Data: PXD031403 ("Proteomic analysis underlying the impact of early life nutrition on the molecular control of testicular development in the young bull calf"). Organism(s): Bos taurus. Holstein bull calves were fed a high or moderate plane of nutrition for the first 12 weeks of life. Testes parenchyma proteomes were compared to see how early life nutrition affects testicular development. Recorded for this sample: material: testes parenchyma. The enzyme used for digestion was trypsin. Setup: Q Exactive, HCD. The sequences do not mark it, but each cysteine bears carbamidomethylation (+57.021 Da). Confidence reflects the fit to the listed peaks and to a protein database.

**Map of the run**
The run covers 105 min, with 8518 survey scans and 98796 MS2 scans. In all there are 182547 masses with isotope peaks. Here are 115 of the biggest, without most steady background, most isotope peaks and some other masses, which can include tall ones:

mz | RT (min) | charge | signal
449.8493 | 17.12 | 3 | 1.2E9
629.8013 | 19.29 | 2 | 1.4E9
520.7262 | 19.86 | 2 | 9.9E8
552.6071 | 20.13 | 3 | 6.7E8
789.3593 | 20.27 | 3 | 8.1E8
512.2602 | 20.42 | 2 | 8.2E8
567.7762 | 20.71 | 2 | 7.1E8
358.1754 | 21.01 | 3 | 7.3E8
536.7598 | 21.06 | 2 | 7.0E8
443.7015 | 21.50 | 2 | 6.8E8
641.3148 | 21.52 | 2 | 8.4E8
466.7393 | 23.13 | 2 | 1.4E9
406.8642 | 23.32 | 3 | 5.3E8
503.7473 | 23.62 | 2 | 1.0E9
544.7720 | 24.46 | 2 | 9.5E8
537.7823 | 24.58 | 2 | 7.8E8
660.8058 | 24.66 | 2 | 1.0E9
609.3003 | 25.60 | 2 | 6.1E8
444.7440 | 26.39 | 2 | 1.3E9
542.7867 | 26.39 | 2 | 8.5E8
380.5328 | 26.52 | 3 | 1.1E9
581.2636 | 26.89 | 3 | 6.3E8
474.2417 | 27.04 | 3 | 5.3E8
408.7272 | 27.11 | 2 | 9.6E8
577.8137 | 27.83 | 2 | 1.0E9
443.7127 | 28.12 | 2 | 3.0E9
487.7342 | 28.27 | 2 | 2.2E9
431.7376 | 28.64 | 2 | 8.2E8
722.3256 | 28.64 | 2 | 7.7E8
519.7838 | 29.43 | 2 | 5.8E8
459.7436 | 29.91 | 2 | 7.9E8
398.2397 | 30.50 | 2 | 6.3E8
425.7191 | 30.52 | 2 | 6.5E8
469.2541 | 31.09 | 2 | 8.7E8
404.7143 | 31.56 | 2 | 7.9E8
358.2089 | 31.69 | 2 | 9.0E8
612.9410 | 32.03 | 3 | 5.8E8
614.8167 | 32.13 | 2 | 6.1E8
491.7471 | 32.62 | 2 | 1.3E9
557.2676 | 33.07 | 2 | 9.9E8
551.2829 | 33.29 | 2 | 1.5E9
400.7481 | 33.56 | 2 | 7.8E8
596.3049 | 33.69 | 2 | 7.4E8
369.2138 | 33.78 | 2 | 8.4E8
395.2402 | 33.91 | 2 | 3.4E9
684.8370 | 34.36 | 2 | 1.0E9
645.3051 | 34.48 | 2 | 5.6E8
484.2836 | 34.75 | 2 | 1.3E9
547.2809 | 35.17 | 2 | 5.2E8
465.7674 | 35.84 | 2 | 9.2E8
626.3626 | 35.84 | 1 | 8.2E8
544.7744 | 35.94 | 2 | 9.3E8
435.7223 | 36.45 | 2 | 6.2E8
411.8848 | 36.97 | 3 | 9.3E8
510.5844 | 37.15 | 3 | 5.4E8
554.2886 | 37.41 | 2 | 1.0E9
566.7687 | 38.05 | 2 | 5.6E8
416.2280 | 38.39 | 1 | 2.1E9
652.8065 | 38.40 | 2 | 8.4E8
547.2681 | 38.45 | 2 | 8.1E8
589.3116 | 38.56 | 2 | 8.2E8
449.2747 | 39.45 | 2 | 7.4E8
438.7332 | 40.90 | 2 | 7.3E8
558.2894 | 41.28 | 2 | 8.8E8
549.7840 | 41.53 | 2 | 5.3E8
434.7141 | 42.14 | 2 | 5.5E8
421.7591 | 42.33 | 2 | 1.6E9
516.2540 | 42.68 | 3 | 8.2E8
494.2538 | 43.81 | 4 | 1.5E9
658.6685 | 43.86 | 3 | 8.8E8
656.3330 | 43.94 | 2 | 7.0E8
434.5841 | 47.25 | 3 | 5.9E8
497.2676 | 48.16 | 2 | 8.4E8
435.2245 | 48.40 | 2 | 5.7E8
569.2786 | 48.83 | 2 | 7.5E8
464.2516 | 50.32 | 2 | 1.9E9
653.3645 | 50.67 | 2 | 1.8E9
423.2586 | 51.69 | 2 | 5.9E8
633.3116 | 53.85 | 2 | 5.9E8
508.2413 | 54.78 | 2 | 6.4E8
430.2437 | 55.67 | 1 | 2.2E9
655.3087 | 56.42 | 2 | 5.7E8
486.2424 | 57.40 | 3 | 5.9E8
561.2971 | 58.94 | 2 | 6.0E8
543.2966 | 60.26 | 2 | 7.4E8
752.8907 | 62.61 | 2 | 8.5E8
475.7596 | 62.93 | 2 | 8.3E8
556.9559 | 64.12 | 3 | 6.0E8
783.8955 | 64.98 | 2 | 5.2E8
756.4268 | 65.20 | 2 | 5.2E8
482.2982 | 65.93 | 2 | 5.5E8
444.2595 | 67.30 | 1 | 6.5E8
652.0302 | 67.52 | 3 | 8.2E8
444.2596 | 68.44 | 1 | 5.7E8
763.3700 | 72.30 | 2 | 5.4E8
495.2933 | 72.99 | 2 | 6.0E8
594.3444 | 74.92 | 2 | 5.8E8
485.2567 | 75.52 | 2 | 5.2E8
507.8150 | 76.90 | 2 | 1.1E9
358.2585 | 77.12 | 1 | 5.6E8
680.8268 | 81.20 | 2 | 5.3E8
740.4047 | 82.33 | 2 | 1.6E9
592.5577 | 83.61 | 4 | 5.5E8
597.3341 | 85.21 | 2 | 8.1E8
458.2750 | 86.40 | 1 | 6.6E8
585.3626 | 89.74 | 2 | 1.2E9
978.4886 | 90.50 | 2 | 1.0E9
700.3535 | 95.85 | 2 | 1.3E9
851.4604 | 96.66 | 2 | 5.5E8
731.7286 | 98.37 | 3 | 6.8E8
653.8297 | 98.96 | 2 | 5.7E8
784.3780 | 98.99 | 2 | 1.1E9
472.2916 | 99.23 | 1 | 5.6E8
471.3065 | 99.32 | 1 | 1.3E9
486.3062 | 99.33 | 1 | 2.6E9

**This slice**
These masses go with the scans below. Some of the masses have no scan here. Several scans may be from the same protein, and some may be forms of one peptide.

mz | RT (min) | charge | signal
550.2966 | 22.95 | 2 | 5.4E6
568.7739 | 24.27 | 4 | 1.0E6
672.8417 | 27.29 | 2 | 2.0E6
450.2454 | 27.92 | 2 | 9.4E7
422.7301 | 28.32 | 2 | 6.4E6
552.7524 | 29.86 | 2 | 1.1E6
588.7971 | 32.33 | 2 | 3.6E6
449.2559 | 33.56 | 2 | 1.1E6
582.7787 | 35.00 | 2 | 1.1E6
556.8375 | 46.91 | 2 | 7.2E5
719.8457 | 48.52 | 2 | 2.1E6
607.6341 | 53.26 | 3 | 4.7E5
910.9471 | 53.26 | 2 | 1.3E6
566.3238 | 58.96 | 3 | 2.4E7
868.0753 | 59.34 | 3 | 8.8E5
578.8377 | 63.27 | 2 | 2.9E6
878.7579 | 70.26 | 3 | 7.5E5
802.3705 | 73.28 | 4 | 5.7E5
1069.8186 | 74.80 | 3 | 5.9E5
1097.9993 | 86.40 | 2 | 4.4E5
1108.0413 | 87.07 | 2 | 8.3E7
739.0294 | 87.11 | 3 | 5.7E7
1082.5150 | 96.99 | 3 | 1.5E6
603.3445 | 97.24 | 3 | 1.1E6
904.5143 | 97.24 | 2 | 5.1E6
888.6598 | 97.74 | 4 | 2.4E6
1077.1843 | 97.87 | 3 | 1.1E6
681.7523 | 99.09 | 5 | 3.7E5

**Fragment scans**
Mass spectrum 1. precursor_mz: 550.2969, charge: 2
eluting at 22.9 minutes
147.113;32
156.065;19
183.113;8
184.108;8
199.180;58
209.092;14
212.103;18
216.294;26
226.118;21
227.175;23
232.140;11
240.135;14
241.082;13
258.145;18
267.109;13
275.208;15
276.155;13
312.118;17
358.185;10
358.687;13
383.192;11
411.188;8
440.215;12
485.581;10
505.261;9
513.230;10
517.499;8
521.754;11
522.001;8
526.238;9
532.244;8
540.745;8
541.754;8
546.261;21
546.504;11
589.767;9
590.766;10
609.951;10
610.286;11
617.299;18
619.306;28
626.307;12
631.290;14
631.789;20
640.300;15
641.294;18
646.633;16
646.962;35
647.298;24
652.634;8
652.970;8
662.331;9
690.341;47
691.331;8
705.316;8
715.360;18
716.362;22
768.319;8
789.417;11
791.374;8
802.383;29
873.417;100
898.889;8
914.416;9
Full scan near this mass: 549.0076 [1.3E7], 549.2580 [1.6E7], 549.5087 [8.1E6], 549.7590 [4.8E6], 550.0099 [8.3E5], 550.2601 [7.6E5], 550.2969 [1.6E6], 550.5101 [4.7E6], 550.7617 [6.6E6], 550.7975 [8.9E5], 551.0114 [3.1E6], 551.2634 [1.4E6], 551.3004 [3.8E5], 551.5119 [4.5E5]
Peptide: IIAGGAAAQDGR [0.90]
From: Disks large homolog 1 (DLG1, A0A3Q1MWN1)
Fragment annotation:
ion	m/z
a2	199.180
b2	227.175
y2	232.140
y5	546.261
y6	617.299
y9	802.383
y10	873.417

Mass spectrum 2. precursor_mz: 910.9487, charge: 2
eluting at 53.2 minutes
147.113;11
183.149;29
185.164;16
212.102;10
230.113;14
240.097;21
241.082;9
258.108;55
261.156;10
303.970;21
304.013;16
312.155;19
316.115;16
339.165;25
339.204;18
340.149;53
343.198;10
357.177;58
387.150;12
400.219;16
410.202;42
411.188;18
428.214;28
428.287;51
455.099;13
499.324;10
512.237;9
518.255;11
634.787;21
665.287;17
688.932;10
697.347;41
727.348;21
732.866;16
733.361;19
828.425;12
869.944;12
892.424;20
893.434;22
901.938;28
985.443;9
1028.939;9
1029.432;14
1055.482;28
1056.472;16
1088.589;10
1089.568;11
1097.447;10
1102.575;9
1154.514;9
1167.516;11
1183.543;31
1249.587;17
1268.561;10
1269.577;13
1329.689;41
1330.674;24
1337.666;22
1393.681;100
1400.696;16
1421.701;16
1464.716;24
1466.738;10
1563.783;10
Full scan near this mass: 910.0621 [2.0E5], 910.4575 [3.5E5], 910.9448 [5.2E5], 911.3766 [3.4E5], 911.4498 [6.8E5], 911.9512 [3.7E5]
Peptide: QEVAPIQYNIM[Oxidation]EQNK [0.99]
From: Roundabout guidance receptor 1 (ROBO1, A0AAA9SYD9)
Fragment annotation:
ion	m/z
y1	147.113
a2	230.113
b2-H2O	240.097
b2-NH3	241.082
b2	258.108
y2	261.156
b3-H2O	339.165
internal-PIQ	339.204
b3-NH3	340.149
b3	357.177
a4	400.219
b4-H2O	410.202
b4-NH3	411.188
b4	428.214
y4	518.255
y5	665.287
y11²⁺	697.347
y12²⁺	732.866
y7-CH4SO	828.425
y7	892.424
y7 iso1	893.434
precursor-H2O²⁺	901.938
y8	1055.482
y9	1183.543
y11-CH4SO	1329.689
y11	1393.681
y12	1464.716
y13	1563.783

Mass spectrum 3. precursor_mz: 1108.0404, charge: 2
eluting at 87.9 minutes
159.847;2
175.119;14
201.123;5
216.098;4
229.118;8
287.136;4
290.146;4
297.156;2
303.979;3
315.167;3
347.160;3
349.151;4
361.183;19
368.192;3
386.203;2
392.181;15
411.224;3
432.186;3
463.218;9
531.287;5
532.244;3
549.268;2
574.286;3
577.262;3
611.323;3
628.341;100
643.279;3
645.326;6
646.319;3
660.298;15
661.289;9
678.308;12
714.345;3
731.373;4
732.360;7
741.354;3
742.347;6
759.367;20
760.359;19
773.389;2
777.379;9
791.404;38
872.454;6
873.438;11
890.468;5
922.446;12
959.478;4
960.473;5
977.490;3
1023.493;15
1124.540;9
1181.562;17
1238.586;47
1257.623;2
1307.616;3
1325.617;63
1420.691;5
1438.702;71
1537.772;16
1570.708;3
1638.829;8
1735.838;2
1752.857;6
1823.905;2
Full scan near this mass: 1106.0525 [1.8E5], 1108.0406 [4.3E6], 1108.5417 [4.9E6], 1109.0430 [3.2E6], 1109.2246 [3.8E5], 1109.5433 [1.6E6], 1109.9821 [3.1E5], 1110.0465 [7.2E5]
Peptide: DLYANTVLSGGTTMYPGIADR [0.99]
From: Actin, cytoplasmic 2 (ACTG1, P63258) (or a close relative)
Fragment annotation:
ion	m/z
y1	175.119
a2	201.123
internal-NT	216.098
b2	229.118
internal-ANT	287.136
y2	290.146
internal-NTV-H2O	297.156
internal-NTV	315.167
internal-YAN	349.151
y3	361.183
internal-ANTV	386.203
b3	392.181
b4	463.218
y5	531.287
a5	549.268
b5	577.262
y6	628.341
b6-H2O	660.298
b6-NH3	661.289
b6	678.308
b7-H2O	759.367
b7-NH3	760.359
y7-H2O	773.389
b7	777.379
y7	791.404
b8-H2O	872.454
b8-NH3	873.438
b8	890.468
y8	922.446
b9-H2O	959.478
b9-NH3	960.473
b9	977.490
y9	1023.493
y10	1124.540
y11	1181.562
y12	1238.586
y13-H2O	1307.616
y13	1325.617
y14-H2O	1420.691
y14	1438.702
y15	1537.772
b15-NH3	1570.708
y16	1638.829
y17-NH3	1735.838
y17	1752.857
y18	1823.905

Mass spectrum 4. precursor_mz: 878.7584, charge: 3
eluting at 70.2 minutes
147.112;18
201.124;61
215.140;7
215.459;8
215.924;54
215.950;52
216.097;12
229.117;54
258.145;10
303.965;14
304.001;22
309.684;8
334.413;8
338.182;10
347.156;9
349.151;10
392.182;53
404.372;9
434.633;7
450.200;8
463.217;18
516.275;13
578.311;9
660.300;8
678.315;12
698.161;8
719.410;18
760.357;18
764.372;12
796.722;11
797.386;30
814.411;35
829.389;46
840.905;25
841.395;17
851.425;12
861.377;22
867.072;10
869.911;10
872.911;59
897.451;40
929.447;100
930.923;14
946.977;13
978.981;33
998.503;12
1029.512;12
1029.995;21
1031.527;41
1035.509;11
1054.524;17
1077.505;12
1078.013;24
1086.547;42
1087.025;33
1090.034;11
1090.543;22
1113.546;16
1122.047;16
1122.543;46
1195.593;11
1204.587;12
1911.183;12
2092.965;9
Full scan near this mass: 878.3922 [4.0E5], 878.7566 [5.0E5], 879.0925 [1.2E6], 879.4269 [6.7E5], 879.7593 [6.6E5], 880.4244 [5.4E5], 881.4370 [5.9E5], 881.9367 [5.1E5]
Peptide: unassigned

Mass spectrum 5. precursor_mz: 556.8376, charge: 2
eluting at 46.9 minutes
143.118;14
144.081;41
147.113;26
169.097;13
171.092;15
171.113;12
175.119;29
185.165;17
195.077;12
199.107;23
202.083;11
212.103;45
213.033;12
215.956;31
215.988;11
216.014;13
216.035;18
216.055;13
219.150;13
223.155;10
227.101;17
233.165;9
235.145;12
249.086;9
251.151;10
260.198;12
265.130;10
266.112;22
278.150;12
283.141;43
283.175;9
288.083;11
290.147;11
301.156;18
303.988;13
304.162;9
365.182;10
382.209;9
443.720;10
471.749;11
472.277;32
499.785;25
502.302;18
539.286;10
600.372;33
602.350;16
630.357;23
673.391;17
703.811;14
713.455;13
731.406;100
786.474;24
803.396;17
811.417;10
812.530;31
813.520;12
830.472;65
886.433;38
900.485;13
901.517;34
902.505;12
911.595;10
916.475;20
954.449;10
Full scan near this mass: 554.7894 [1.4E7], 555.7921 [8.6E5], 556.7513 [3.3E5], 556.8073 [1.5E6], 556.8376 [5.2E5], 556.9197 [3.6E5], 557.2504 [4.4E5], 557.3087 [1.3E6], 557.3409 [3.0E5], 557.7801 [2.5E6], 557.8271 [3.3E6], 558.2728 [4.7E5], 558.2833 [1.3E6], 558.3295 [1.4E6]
Peptide: NSVVIPDLKK [0.98]
From: Roundabout guidance receptor 1 (ROBO1, A0AAA9SYD9)
Fragment annotation:
ion	m/z
y1	147.113
b2	202.083
b3-H2O	283.141
b3	301.156
b4-H2O	382.209
y5	600.372
y6	713.455
y7	812.530
y8	911.595

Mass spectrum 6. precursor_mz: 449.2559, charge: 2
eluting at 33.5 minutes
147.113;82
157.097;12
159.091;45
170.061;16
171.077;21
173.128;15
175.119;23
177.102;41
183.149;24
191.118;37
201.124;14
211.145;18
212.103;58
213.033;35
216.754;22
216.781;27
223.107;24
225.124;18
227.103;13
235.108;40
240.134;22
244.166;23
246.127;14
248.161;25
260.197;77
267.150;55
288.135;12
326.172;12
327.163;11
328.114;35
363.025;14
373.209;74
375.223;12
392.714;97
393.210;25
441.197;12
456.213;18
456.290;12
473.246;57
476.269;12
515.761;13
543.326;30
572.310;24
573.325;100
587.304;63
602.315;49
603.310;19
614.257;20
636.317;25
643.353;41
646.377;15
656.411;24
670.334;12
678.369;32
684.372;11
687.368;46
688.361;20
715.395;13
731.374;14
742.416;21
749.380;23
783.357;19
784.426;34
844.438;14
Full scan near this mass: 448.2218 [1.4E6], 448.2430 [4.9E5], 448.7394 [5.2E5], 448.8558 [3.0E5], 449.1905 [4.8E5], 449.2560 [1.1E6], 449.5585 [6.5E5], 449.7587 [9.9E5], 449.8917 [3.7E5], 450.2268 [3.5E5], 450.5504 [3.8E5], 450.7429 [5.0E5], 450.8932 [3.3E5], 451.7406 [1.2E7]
Peptide: LPNPVETK [0.99]
From: Zinc finger MYND-type containing 8 (ZMYND8, A0A3Q1NC60)
Fragment annotation:
ion	m/z
y1	147.113
a2	183.149
b2	211.145
y2	248.161
internal-PVE	326.172
y7²⁺	392.714
y4	476.269
y5	573.325
y6	687.368
y7	784.426
Probably mixed in: QSTWEKPDDLK, charge 3, m/z 449.56; its peaks: y2 260.197, y3 375.223, y5 587.304, y6 715.395, y7 844.438

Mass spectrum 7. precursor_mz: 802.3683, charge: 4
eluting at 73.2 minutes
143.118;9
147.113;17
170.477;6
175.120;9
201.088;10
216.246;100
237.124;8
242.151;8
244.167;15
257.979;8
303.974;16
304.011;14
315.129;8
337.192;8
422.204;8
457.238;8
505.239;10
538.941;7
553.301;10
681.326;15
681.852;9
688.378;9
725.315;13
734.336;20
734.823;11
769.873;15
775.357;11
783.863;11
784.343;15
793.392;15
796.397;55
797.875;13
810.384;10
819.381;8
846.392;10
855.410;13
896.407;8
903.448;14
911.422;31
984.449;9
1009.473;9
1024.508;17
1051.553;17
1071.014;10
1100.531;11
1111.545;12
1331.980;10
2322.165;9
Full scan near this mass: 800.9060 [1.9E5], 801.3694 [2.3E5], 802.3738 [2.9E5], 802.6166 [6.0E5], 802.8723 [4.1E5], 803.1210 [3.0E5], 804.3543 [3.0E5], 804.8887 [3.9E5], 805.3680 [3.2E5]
Peptide: QLSQAAASNHSAEDGVAAEEESLDPNQYFK [0.90]
From: Lysine--tRNA ligase (KARS1, F1MMK8)
Fragment annotation:
ion	m/z
y1	147.113
b2	242.151
b4	457.238
b15-H2O²⁺	725.315
b15²⁺	734.336
b16-NH3²⁺	775.357
b16²⁺	783.863
y6	796.397
precursor-H2O⁴⁺	797.875
b17-H2O²⁺	810.384
b17²⁺	819.381
b18-NH3²⁺	846.392
y7	911.422
y8	1024.508
y9	1111.545

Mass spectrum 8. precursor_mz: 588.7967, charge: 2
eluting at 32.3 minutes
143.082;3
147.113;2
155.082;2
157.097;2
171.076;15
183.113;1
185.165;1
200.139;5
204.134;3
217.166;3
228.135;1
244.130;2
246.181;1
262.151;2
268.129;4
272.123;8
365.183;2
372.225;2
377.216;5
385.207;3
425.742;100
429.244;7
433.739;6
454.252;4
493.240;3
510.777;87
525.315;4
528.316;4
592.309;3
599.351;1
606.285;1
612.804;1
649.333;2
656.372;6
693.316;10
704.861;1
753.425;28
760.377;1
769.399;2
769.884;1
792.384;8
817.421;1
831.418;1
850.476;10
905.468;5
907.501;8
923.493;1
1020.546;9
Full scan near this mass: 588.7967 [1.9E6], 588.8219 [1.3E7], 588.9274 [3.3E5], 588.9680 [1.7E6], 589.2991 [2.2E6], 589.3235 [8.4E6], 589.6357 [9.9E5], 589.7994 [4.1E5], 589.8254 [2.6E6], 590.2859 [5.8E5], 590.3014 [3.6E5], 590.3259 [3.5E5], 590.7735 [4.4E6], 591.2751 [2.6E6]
Peptide: DGVLVSTQDSR [0.90]
From: Roundabout guidance receptor 1 (ROBO1, A0AAA9SYD9)
Fragment annotation:
ion	m/z
a3	244.130
y2	262.151
b3	272.123
b4	385.207
y5	606.285
y6	693.316
y7	792.384
y8	905.468

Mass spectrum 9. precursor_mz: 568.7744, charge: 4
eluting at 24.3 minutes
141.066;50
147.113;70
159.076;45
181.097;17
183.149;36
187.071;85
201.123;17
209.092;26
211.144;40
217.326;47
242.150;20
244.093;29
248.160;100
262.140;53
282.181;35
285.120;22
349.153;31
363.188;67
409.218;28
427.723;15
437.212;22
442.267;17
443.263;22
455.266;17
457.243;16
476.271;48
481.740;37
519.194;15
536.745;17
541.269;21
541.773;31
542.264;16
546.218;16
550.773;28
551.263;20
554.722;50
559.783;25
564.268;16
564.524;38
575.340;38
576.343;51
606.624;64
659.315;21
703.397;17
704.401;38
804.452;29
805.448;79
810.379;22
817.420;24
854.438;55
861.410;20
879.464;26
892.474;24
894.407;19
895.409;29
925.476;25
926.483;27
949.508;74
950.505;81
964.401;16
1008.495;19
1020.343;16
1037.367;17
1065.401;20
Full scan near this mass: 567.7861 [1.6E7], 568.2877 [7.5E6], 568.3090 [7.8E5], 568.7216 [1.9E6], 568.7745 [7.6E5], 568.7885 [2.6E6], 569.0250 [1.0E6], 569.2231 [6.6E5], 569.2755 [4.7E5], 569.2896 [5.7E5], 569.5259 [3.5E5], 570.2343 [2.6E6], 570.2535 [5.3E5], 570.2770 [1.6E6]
Peptide: QPASAPTSTDHQPHPNYPAQK [0.90]
From: Zinc finger MYND-type containing 8 (ZMYND8, A0A3Q1NC60)
Fragment annotation:
ion	m/z
y1	147.113
b2-NH3	209.092
y7²⁺	409.218
b5-H2O	437.212
y4	443.263
precursor-H2O⁴⁺	564.268
precursor-NH3⁴⁺	564.524
y16³⁺	606.624
y18³⁺	659.315
y14²⁺	810.379
y7	817.420
Probably mixed in: ADGSTQVIDTK, charge 2, m/z 567.79; its peaks: b2 187.071, b3 244.093, y2 248.160, y3 363.188, y4 476.271, y5 575.340, y6 703.397, y7 804.452

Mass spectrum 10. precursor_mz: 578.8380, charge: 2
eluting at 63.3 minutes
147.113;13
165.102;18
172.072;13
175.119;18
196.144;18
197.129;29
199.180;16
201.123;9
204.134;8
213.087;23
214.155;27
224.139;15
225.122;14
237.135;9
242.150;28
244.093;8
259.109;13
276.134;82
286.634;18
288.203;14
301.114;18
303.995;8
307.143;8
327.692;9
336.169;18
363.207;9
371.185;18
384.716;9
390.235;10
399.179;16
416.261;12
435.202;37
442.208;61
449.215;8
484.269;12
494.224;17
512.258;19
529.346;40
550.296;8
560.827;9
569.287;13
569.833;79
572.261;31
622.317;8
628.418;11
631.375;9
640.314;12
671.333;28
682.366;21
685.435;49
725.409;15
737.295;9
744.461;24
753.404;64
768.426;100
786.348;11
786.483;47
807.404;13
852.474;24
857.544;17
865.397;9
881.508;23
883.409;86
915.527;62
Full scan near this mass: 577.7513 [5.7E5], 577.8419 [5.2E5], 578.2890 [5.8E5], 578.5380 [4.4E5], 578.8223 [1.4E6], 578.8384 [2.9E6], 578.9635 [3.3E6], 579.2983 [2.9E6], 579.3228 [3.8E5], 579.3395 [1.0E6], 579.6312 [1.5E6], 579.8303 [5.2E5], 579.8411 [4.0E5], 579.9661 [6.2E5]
Peptide: QLETGVLQIR [0.99]
From: Roundabout guidance receptor 1 (ROBO1, A0AAA9SYD9)
Fragment annotation:
ion	m/z
y1	175.119
a2	214.155
b2-H2O	224.139
b2-NH3	225.122
b2	242.150
y2	288.203
y3	416.261
y4	529.346
precursor-H2O²⁺	569.833
y5	628.418
y6	685.435
y7	786.483
y8	915.527

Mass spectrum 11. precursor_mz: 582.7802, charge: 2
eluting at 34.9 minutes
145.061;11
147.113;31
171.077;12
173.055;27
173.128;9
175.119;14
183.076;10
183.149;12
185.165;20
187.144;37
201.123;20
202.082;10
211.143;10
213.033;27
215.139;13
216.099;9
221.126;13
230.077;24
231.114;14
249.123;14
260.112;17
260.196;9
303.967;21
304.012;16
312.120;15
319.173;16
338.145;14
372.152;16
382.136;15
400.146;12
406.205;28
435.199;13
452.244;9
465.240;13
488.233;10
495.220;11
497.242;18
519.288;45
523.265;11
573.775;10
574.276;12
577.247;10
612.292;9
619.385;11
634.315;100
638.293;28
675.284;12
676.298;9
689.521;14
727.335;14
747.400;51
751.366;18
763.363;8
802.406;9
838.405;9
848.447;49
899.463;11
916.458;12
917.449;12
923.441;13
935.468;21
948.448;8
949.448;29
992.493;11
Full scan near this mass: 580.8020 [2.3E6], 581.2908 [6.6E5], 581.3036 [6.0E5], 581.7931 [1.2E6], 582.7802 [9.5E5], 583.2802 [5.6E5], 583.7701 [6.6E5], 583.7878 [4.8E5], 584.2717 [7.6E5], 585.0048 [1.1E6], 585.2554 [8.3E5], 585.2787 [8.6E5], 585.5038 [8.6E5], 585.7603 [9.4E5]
Peptide: DGGSTLDLSGSR [0.99]
From: Zinc finger MYND-type containing 8 (ZMYND8, A0A3Q1NC60)
Fragment annotation:
ion	m/z
a2	145.061
b2	173.055
y1	175.119
a3	202.082
b3	230.077
y3	319.173
b5-H2O	400.146
y4	406.205
y5	519.288
precursor-H2O²⁺	573.775
precursor-H2O²⁺ iso1	574.276
y6	634.315
y7	747.400
y8	848.447
y10	992.493

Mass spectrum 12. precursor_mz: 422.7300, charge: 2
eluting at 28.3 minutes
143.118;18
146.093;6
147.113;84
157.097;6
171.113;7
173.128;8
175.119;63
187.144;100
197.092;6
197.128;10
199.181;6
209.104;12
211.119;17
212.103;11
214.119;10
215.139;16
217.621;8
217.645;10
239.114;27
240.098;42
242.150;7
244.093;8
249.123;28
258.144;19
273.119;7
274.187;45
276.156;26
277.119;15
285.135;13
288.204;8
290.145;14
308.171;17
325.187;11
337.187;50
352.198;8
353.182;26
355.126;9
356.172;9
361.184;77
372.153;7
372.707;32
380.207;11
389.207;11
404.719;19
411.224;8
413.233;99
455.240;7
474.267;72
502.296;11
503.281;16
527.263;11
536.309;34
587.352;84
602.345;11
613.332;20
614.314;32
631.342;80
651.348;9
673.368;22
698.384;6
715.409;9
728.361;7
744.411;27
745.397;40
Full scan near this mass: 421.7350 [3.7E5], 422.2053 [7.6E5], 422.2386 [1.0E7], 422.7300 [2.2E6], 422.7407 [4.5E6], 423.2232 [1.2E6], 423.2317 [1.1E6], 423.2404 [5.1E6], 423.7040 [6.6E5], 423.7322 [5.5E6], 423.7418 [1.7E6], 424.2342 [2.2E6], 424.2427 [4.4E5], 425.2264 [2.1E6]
Peptide: VNEIDVR [0.99]
From: Disks large homolog 1 (DLG1, A0A3Q1MWN1)
Fragment annotation:
ion	m/z
y1	175.119
b2-NH3	197.092
b2	214.119
y2	274.187
y4	502.296
y5-H2O	613.332
y5-NH3	614.314
y5	631.342
y6-NH3	728.361
Probably mixed in: VAHFLEK, charge 2, m/z 422.24; its peaks: y1 147.113, b2 171.113, y2 276.156, b3 308.171, b4 455.240, y4 536.309, y5 673.368

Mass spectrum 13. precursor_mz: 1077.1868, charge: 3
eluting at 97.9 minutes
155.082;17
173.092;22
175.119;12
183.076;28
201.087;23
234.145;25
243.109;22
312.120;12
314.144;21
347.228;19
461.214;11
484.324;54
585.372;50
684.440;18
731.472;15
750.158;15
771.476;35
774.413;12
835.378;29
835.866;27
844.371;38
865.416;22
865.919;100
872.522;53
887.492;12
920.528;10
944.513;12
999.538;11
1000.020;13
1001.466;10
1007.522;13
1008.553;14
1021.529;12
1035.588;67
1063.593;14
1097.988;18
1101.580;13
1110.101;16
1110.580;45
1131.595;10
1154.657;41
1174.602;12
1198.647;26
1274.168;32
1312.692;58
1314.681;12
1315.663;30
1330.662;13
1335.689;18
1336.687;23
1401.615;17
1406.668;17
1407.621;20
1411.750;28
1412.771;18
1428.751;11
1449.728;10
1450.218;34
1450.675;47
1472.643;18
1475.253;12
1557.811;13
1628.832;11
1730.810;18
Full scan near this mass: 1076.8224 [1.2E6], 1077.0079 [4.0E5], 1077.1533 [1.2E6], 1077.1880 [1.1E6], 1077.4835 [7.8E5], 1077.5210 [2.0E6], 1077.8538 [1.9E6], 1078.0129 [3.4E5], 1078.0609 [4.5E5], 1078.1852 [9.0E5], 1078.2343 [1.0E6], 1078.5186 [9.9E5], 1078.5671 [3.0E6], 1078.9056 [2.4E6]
Peptide: NQAFIEMHTEEAANTMVNYYTSVTPVLR [0.99]
From: Polypyrimidine tract-binding protein 1 (PTBP1, Q8WN55)
Fragment annotation:
ion	m/z
y1	175.119
b2	243.109
b3	314.144
b4	461.214
y4	484.324
y5	585.372
y6	684.440
y7	771.476
b15-H2O²⁺	835.378
b15-NH3²⁺	835.866
b15²⁺	844.371
y8	872.522
y9	1035.588
b19²⁺	1097.988
y10	1198.647
y11	1312.692
b12	1401.615
y12	1411.750
b13	1472.643

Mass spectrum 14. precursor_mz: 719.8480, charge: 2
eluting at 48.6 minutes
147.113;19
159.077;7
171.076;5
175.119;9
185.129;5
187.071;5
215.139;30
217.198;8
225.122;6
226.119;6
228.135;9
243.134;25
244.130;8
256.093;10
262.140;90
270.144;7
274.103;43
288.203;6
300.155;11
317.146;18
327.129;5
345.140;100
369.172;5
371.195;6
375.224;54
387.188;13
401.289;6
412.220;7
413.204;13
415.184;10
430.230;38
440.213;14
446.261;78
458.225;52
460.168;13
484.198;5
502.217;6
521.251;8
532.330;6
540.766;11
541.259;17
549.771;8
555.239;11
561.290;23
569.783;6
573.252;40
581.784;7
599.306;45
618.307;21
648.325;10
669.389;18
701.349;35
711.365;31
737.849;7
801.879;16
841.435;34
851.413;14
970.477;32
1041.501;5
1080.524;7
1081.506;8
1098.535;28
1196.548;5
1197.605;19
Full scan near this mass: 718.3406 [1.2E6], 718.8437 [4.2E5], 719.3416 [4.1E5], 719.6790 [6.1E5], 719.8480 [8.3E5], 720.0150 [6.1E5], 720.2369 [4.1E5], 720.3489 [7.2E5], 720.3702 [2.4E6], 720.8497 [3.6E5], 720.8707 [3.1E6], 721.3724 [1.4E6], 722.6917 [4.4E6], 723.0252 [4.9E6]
Peptide: ELAGGDFTSAEVSR [0.90]
From: Protein phosphatase 1 regulatory subunit 9A (PPP1R9A, A0A3Q1LTT3)
Fragment annotation:
ion	m/z
y1	175.119
a2	215.139
b2-H2O	225.122
b2	243.134
b4	371.195
y8-NH3²⁺	440.213
y5	561.290
y6	648.325
y12	1196.548
Probably mixed in: EIVQEGDHMIIR, charge 2, m/z 720.37; its peaks: y2 288.203, y3 401.289, y4 532.330, b5 599.306, y5 669.389, y7 841.435, y8 970.477, y9 1098.535, y10 1197.605

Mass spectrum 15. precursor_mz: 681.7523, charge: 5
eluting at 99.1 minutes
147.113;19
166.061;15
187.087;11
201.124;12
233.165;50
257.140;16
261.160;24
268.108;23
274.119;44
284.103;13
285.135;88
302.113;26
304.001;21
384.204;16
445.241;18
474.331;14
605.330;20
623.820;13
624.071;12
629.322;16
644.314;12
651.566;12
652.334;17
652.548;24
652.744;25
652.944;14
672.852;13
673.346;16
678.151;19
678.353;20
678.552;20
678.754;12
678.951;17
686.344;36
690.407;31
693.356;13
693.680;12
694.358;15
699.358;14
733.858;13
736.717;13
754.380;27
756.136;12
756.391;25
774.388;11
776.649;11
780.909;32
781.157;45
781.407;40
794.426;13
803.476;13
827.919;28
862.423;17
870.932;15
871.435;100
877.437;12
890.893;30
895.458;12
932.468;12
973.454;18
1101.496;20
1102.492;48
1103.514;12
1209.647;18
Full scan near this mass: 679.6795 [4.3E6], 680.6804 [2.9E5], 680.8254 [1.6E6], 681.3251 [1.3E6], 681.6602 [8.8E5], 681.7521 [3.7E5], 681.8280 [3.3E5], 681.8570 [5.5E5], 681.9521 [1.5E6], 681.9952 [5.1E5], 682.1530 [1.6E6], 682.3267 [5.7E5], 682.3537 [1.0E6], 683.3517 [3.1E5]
Peptide: FHVDISLTHFIQEYSHLQPGDHLTDITLK [0.90]
From: Lysine--tRNA ligase (KARS1, F1MMK8)
Fragment annotation:
ion	m/z
y1	147.113
a2	257.140
b2	285.135
b3	384.204
y4	474.331
y11²⁺	605.330
precursor-H2O⁵⁺	678.151
precursor-NH3⁵⁺	678.353
precursor-NH3⁵⁺ iso1	678.552
precursor-NH3⁵⁺ iso2	678.754
precursor-NH3⁵⁺ iso3	678.951
y6	690.407
y19³⁺	736.717
y14²⁺	794.426
b8-H2O	895.458
y11	1209.647

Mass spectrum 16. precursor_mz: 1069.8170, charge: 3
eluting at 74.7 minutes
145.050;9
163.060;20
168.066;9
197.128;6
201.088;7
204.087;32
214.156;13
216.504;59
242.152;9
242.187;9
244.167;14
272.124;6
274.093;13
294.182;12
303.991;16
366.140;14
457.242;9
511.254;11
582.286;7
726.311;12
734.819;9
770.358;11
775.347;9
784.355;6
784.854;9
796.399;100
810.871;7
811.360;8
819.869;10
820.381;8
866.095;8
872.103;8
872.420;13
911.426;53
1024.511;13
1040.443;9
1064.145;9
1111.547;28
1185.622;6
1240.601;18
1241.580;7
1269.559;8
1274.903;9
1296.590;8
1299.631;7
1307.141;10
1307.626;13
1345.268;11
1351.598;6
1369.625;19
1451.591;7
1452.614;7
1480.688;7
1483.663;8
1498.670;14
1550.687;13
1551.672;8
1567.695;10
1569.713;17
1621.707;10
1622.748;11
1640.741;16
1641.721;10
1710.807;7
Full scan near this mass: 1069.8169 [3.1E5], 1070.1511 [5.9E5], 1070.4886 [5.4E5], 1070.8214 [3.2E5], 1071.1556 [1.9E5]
Relative to scan 7, the neutral mass is about 0.99 Da heavier. Recurring here: that scan's b2, b4, y6, y7, y8 and y9. Shifted by that mass, divided by the ion's charge: scan 7's b15²⁺ to 734.819, b16²⁺ to 784.355, b17²⁺ to 819.869.
Peptide: QLSQAAASN[Deamidated]HSAEDGVAAEEESLDPNQYFK [0.90]
From: Lysine--tRNA ligase (KARS1, F1MMK8)
Fragment annotation:
ion	m/z
internal-AE	201.088
a2	214.156
b2	242.152
internal-DGV	272.124
y2	294.182
b4	457.242
b5-NH3	511.254
b6-NH3	582.286
b15-NH3²⁺	726.311
b15²⁺	734.819
b16-H2O²⁺	775.347
b16²⁺	784.355
b16²⁺ iso1	784.854
y6	796.399
b17-H2O²⁺	810.871
b17-NH3²⁺	811.360
b17²⁺	819.869
b9	872.420
y7	911.426
y8	1024.511
b21-NH3²⁺	1040.443
precursor-NH3³⁺	1064.145
y9	1111.547
y10	1240.601
y23²⁺	1269.559
b13	1296.590
y11-H2O	1351.598
y11	1369.625
b15-NH3	1451.591
y12-H2O	1480.688
y28²⁺	1483.663
y12	1498.670
b16-NH3	1550.687
y13-H2O	1551.672
b16	1567.695
y13	1569.713
b17-NH3	1621.707
y14-H2O	1622.748
y14	1640.741

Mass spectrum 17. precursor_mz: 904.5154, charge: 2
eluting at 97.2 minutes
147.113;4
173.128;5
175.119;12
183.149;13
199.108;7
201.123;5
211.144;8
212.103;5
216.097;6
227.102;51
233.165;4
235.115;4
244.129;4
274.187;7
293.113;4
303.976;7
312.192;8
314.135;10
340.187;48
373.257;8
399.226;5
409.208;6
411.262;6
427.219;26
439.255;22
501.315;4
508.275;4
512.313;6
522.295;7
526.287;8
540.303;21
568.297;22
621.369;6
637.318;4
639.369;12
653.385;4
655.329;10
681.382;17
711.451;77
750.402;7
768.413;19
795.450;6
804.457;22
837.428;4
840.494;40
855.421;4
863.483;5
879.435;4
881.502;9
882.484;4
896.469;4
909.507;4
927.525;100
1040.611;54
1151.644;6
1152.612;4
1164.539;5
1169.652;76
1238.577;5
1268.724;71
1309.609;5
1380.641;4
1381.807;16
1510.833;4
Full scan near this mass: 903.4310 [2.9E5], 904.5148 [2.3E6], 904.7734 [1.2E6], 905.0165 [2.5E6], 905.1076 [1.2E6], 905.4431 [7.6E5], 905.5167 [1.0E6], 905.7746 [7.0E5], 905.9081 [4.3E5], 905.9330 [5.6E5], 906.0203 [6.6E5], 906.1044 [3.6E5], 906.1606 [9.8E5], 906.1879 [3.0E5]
Peptide: LSPEIVELSEPLQVVR [0.99]
From: Transmembrane prolyl 4-hydroxylase (P4HTM, F1N3W9)
Fragment annotation:
ion	m/z
a2	173.128
y1	175.119
internal-PL-CO	183.149
internal-PE-CO	199.108
b2	201.123
internal-PL	211.144
internal-PE	227.102
y2	274.187
internal-SPE	314.135
internal-PEI	340.187
y3	373.257
a4	399.226
b4-H2O	409.208
b4	427.219
internal-PEIV	439.255
y4	501.315
b5-H2O	522.295
b5	540.303
internal-PEIVE	568.297
b6	639.369
internal-PEIVEL	681.382
y6	711.451
b7-H2O	750.402
b7	768.413
y14-H2O²⁺	795.450
y14²⁺	804.457
y7	840.494
b8-H2O	863.483
b8	881.502
y8-H2O	909.507
y8	927.525
y9	1040.611
y10-H2O	1151.644
y10	1169.652
y11	1268.724
y12	1381.807
y13	1510.833

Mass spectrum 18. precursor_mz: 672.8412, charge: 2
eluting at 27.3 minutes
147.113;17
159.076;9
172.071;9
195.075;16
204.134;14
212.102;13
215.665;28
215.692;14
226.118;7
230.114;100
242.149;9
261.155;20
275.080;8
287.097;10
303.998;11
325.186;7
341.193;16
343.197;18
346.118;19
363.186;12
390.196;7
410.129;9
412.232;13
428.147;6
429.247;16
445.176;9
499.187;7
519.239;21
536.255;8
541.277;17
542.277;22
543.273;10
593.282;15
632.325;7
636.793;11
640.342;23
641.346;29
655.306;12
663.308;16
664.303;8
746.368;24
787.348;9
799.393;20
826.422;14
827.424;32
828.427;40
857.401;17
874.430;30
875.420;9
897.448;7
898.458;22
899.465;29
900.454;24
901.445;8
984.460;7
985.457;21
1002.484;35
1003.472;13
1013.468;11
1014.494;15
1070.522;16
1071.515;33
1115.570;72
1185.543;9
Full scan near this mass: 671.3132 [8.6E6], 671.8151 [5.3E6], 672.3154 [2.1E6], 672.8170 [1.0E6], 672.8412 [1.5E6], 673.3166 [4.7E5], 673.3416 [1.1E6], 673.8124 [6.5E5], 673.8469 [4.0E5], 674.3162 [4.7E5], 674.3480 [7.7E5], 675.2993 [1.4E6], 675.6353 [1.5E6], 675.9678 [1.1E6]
Peptide: TQLQQNIEENK [0.99]
From: Protein phosphatase 1 regulatory subunit 9A (PPP1R9A, A0A3Q1LTT3)
Fragment annotation:
ion	m/z
y1	147.113
b2-H2O	212.102
b2	230.114
y2	261.155
b3-H2O	325.186
b3	343.197
y3	390.196
y4	519.239
y5	632.325
y6	746.368
y7-NH3	857.401
y7	874.430
y8-NH3	985.457
y8	1002.484
y9	1115.570
Probably mixed in: ASNGDAWVEAHGK, charge 2, m/z 671.31; its peaks: b2 159.076, y2 204.134, y3 341.193, y4 412.232, y5 541.277, y6 640.342, y7 826.422

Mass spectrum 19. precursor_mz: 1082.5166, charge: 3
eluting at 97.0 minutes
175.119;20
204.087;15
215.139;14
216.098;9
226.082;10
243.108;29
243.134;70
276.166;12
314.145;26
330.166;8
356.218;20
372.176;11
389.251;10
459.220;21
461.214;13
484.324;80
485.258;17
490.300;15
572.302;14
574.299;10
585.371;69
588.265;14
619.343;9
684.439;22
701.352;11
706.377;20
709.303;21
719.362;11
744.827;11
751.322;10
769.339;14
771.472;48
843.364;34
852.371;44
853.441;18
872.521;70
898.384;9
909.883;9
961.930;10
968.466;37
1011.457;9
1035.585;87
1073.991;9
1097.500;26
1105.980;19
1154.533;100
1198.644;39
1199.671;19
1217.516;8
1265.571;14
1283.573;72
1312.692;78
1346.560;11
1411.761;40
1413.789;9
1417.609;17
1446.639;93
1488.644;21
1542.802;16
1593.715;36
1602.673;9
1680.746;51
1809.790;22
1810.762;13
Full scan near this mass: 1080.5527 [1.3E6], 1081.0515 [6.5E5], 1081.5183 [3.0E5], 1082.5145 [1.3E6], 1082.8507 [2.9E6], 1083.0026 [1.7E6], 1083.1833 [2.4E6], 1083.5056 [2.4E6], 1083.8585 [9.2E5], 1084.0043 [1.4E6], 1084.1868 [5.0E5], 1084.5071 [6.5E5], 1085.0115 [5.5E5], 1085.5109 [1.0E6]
Against scan 13, the neutral mass is about 15.99 Da heavier. Shared peaks include that scan's y5, y6, y7, y8, y9, y10, y11 and y12. Shifted by that mass, divided by the ion's charge: scan 13's b12 to 1417.609, b13 to 1488.644, b15²⁺ to 852.371, b19²⁺ to 1105.980.
Peptide: NQAFIEM[Oxidation]HTEEAANTMVNYYTSVTPVLR [0.99]
From: Polypyrimidine tract-binding protein 1 (PTBP1, Q8WN55)
Fragment annotation:
ion	m/z
y1	175.119
internal-NT	216.098
b2-NH3	226.082
b2	243.108
b3	314.145
b4	461.214
y4	484.324
b5	574.299
y5	585.371
y6	684.439
y12²⁺	706.377
b12²⁺	709.303
b13²⁺	744.827
y7	771.472
b15-H2O²⁺	843.364
b15²⁺	852.371
y8	872.521
y9	1035.585
b19²⁺	1105.980
y10	1198.644
b10	1217.516
y11	1312.692
b11	1346.560
y12	1411.761
b12	1417.609
b13	1488.644
y13	1542.802
b14	1602.673
Probably mixed in: IEIESFYEGEDFSETLTR, charge 2, m/z 1083.00; its peaks: b2 243.134, y2 276.166, b3 356.218, y3 389.251, b4 485.258, y4 490.300, y5 619.343, b6 719.362, y7 853.441, y8 968.466, y10 1154.533, y11 1283.573, y12 1446.639, y13 1593.715, y14 1680.746, y15 1809.790

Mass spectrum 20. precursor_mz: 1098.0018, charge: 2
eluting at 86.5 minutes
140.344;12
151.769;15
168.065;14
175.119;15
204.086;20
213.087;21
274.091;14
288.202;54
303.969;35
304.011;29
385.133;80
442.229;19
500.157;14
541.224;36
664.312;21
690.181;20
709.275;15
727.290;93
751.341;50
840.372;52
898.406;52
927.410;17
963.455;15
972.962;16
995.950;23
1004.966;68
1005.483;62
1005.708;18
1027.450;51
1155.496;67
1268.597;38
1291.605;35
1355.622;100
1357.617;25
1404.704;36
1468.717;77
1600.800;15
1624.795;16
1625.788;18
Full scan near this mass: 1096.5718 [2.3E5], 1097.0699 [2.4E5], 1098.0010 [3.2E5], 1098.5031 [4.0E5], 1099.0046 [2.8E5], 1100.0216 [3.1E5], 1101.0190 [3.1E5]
Peptide: ADPDGDGVLSLQEFSNM[Oxidation]DLR [0.99]
From: Transmembrane prolyl 4-hydroxylase (P4HTM, F1N3W9)
Fragment annotation:
ion	m/z
y1	175.119
internal-DP	213.087
y2	288.202
internal-DPDG	385.133
internal-PDGDGV	541.224
y5	664.312
b8-H2O	709.275
b8	727.290
y6	751.341
b9	840.372
y7	898.406
b10	927.410
y8-CH4SO	963.455
y18-CH4SO²⁺	972.962
y18-H2O²⁺	995.950
y18²⁺	1004.966
y8	1027.450
y9	1155.496
y10	1268.597
y11	1355.622
y12-CH4SO	1404.704
y12	1468.717
y14	1624.795
y14 iso1	1625.788

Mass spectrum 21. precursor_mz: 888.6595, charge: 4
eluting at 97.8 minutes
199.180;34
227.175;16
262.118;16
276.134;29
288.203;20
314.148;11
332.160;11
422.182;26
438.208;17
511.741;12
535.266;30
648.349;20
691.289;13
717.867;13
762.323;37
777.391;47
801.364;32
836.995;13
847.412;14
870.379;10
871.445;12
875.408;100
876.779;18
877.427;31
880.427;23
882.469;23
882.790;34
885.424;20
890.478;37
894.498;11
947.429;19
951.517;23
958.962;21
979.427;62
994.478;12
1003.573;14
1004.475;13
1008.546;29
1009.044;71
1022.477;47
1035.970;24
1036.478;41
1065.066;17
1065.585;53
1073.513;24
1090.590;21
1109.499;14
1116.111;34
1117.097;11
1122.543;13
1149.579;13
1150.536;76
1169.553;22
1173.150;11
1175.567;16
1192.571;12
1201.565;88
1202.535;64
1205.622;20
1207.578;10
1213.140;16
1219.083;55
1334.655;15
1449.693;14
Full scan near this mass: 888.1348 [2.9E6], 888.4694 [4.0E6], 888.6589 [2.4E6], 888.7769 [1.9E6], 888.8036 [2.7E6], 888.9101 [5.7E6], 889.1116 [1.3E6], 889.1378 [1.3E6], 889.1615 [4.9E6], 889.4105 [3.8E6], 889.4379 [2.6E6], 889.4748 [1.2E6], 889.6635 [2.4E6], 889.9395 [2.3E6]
Peptide: unknown

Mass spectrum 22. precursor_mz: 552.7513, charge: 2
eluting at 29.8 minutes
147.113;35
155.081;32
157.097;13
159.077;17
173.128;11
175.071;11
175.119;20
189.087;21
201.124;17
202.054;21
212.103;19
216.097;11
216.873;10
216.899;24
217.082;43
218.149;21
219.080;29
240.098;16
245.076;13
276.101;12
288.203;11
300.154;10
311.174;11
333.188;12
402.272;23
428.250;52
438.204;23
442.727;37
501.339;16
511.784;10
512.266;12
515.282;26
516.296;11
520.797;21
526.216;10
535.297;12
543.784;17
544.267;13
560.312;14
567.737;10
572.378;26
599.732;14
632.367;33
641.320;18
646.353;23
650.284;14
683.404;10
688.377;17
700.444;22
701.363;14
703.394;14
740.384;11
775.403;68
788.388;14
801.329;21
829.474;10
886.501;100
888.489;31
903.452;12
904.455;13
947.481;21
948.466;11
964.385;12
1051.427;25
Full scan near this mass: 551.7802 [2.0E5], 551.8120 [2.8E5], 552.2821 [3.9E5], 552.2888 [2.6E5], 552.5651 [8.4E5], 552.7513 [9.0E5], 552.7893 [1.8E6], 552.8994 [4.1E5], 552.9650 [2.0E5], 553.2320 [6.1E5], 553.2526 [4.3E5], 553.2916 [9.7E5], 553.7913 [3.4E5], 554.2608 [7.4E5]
Peptide: DSNSWSPPSK [0.90]
From: Protein phosphatase 1 regulatory subunit 9A (PPP1R9A, A0A3Q1LTT3)
Fragment annotation:
ion	m/z
y1	147.113
a2	175.071
y4	428.250
y5	515.282
y6	701.363
y7	788.388

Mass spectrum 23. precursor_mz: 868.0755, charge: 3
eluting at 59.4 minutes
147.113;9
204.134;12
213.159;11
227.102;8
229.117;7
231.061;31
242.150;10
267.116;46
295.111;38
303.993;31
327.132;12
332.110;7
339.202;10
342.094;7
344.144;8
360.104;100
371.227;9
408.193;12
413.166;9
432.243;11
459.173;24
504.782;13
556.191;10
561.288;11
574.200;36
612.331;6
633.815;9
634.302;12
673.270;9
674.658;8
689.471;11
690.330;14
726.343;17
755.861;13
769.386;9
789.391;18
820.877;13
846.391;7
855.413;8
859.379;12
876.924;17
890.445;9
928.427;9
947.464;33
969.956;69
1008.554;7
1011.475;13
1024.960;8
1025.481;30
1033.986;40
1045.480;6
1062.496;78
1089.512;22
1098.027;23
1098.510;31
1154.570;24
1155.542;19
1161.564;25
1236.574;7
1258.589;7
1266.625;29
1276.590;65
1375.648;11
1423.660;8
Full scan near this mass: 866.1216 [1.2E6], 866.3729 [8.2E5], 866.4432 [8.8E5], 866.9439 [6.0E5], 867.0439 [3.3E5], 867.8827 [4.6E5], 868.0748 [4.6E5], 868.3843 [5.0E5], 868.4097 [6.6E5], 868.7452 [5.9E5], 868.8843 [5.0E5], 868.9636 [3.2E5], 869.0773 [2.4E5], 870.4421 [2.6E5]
Peptide: MYLQQGELEEEEDERGPTPPVR [0.90]
From: Roundabout guidance receptor 1 (ROBO1, A0AAA9SYD9)
Fragment annotation:
ion	m/z
a2	267.116
b2	295.111
b3	408.193
y9²⁺	504.782
y13²⁺	755.861
y15²⁺	876.924
y17²⁺	969.956
y9	1008.554
y18-NH3²⁺	1025.481
y18²⁺	1033.986
y19-NH3²⁺	1089.512
y19²⁺	1098.027
y20²⁺	1154.570

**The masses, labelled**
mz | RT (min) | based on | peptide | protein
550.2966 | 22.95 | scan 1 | IIAGGAAAQDGR | DLG1
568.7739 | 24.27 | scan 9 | QPASAPTSTDHQPHPNYPAQK | ZMYND8
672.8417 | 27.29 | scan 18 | TQLQQNIEENK | PPP1R9A
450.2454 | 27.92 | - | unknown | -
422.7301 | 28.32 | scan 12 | VNEIDVR | DLG1
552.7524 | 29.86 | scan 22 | DSNSWSPPSK | PPP1R9A
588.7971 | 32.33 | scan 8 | DGVLVSTQDSR | ROBO1
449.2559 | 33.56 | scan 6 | LPNPVETK | ZMYND8
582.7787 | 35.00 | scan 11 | DGGSTLDLSGSR | ZMYND8
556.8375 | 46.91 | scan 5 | NSVVIPDLKK | ROBO1
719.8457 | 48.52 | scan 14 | ELAGGDFTSAEVSR | PPP1R9A
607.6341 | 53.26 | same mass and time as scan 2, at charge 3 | QEVAPIQYNIM[Oxidation]EQNK | ROBO1
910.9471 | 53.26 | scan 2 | QEVAPIQYNIM[Oxidation]EQNK | ROBO1
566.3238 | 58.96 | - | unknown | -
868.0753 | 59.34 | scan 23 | MYLQQGELEEEEDERGPTPPVR | ROBO1
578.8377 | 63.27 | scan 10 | QLETGVLQIR | ROBO1
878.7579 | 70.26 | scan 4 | unknown | -
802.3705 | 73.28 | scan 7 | QLSQAAASNHSAEDGVAAEEESLDPNQYFK | KARS1
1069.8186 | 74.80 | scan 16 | QLSQAAASN[Deamidated]HSAEDGVAAEEESLDPNQYFK | KARS1
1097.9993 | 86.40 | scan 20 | ADPDGDGVLSLQEFSNM[Oxidation]DLR | P4HTM
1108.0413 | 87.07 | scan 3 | DLYANTVLSGGTTMYPGIADR | ACTG1 (or a close relative)
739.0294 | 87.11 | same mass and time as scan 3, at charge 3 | DLYANTVLSGGTTMYPGIADR | ACTG1 (or a close relative)
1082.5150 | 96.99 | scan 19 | NQAFIEM[Oxidation]HTEEAANTMVNYYTSVTPVLR | PTBP1
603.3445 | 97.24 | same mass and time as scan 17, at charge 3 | LSPEIVELSEPLQVVR | P4HTM
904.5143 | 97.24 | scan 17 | LSPEIVELSEPLQVVR | P4HTM
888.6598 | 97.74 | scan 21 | unknown | -
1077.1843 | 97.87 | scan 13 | NQAFIEMHTEEAANTMVNYYTSVTPVLR | PTBP1
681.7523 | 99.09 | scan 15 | FHVDISLTHFIQEYSHLQPGDHLTDITLK | KARS1

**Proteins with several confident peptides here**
- Scans 1 and 12: 2 peptides of Disks large homolog 1 (DLG1, A0A3Q1MWN1). These scans cover residues 258-269 and 279-285 of its 905 residues.
- Scans 2, 5, 8, 10 and 23: 5 peptides of Roundabout guidance receptor 1 (ROBO1, A0AAA9SYD9). These scans cover residues 494-504, 507-516, 737-746, 1110-1124 and 1226-1247 of its 1653 residues.
- Scans 6, 9 and 11: 3 peptides of Zinc finger MYND-type containing 8 (ZMYND8, A0A3Q1NC60). These scans cover residues 658-665, 1141-1152 and 1174-1194 of its 1240 residues.
- Scans 7, 15 and 16: 2 peptides of Lysine--tRNA ligase (KARS1, F1MMK8). These scans cover residues 229-258 and 279-307 of its 777 residues.
- Scans 14, 18 and 22: 3 peptides of Protein phosphatase 1 regulatory subunit 9A (PPP1R9A, A0A3Q1LTT3). These scans cover residues 254-263, 363-376 and 738-748 of its 1334 residues.
- Scans 17 and 20: 2 peptides of Transmembrane prolyl 4-hydroxylase (P4HTM, F1N3W9). These scans cover residues 228-247 and 295-310 of its 494 residues.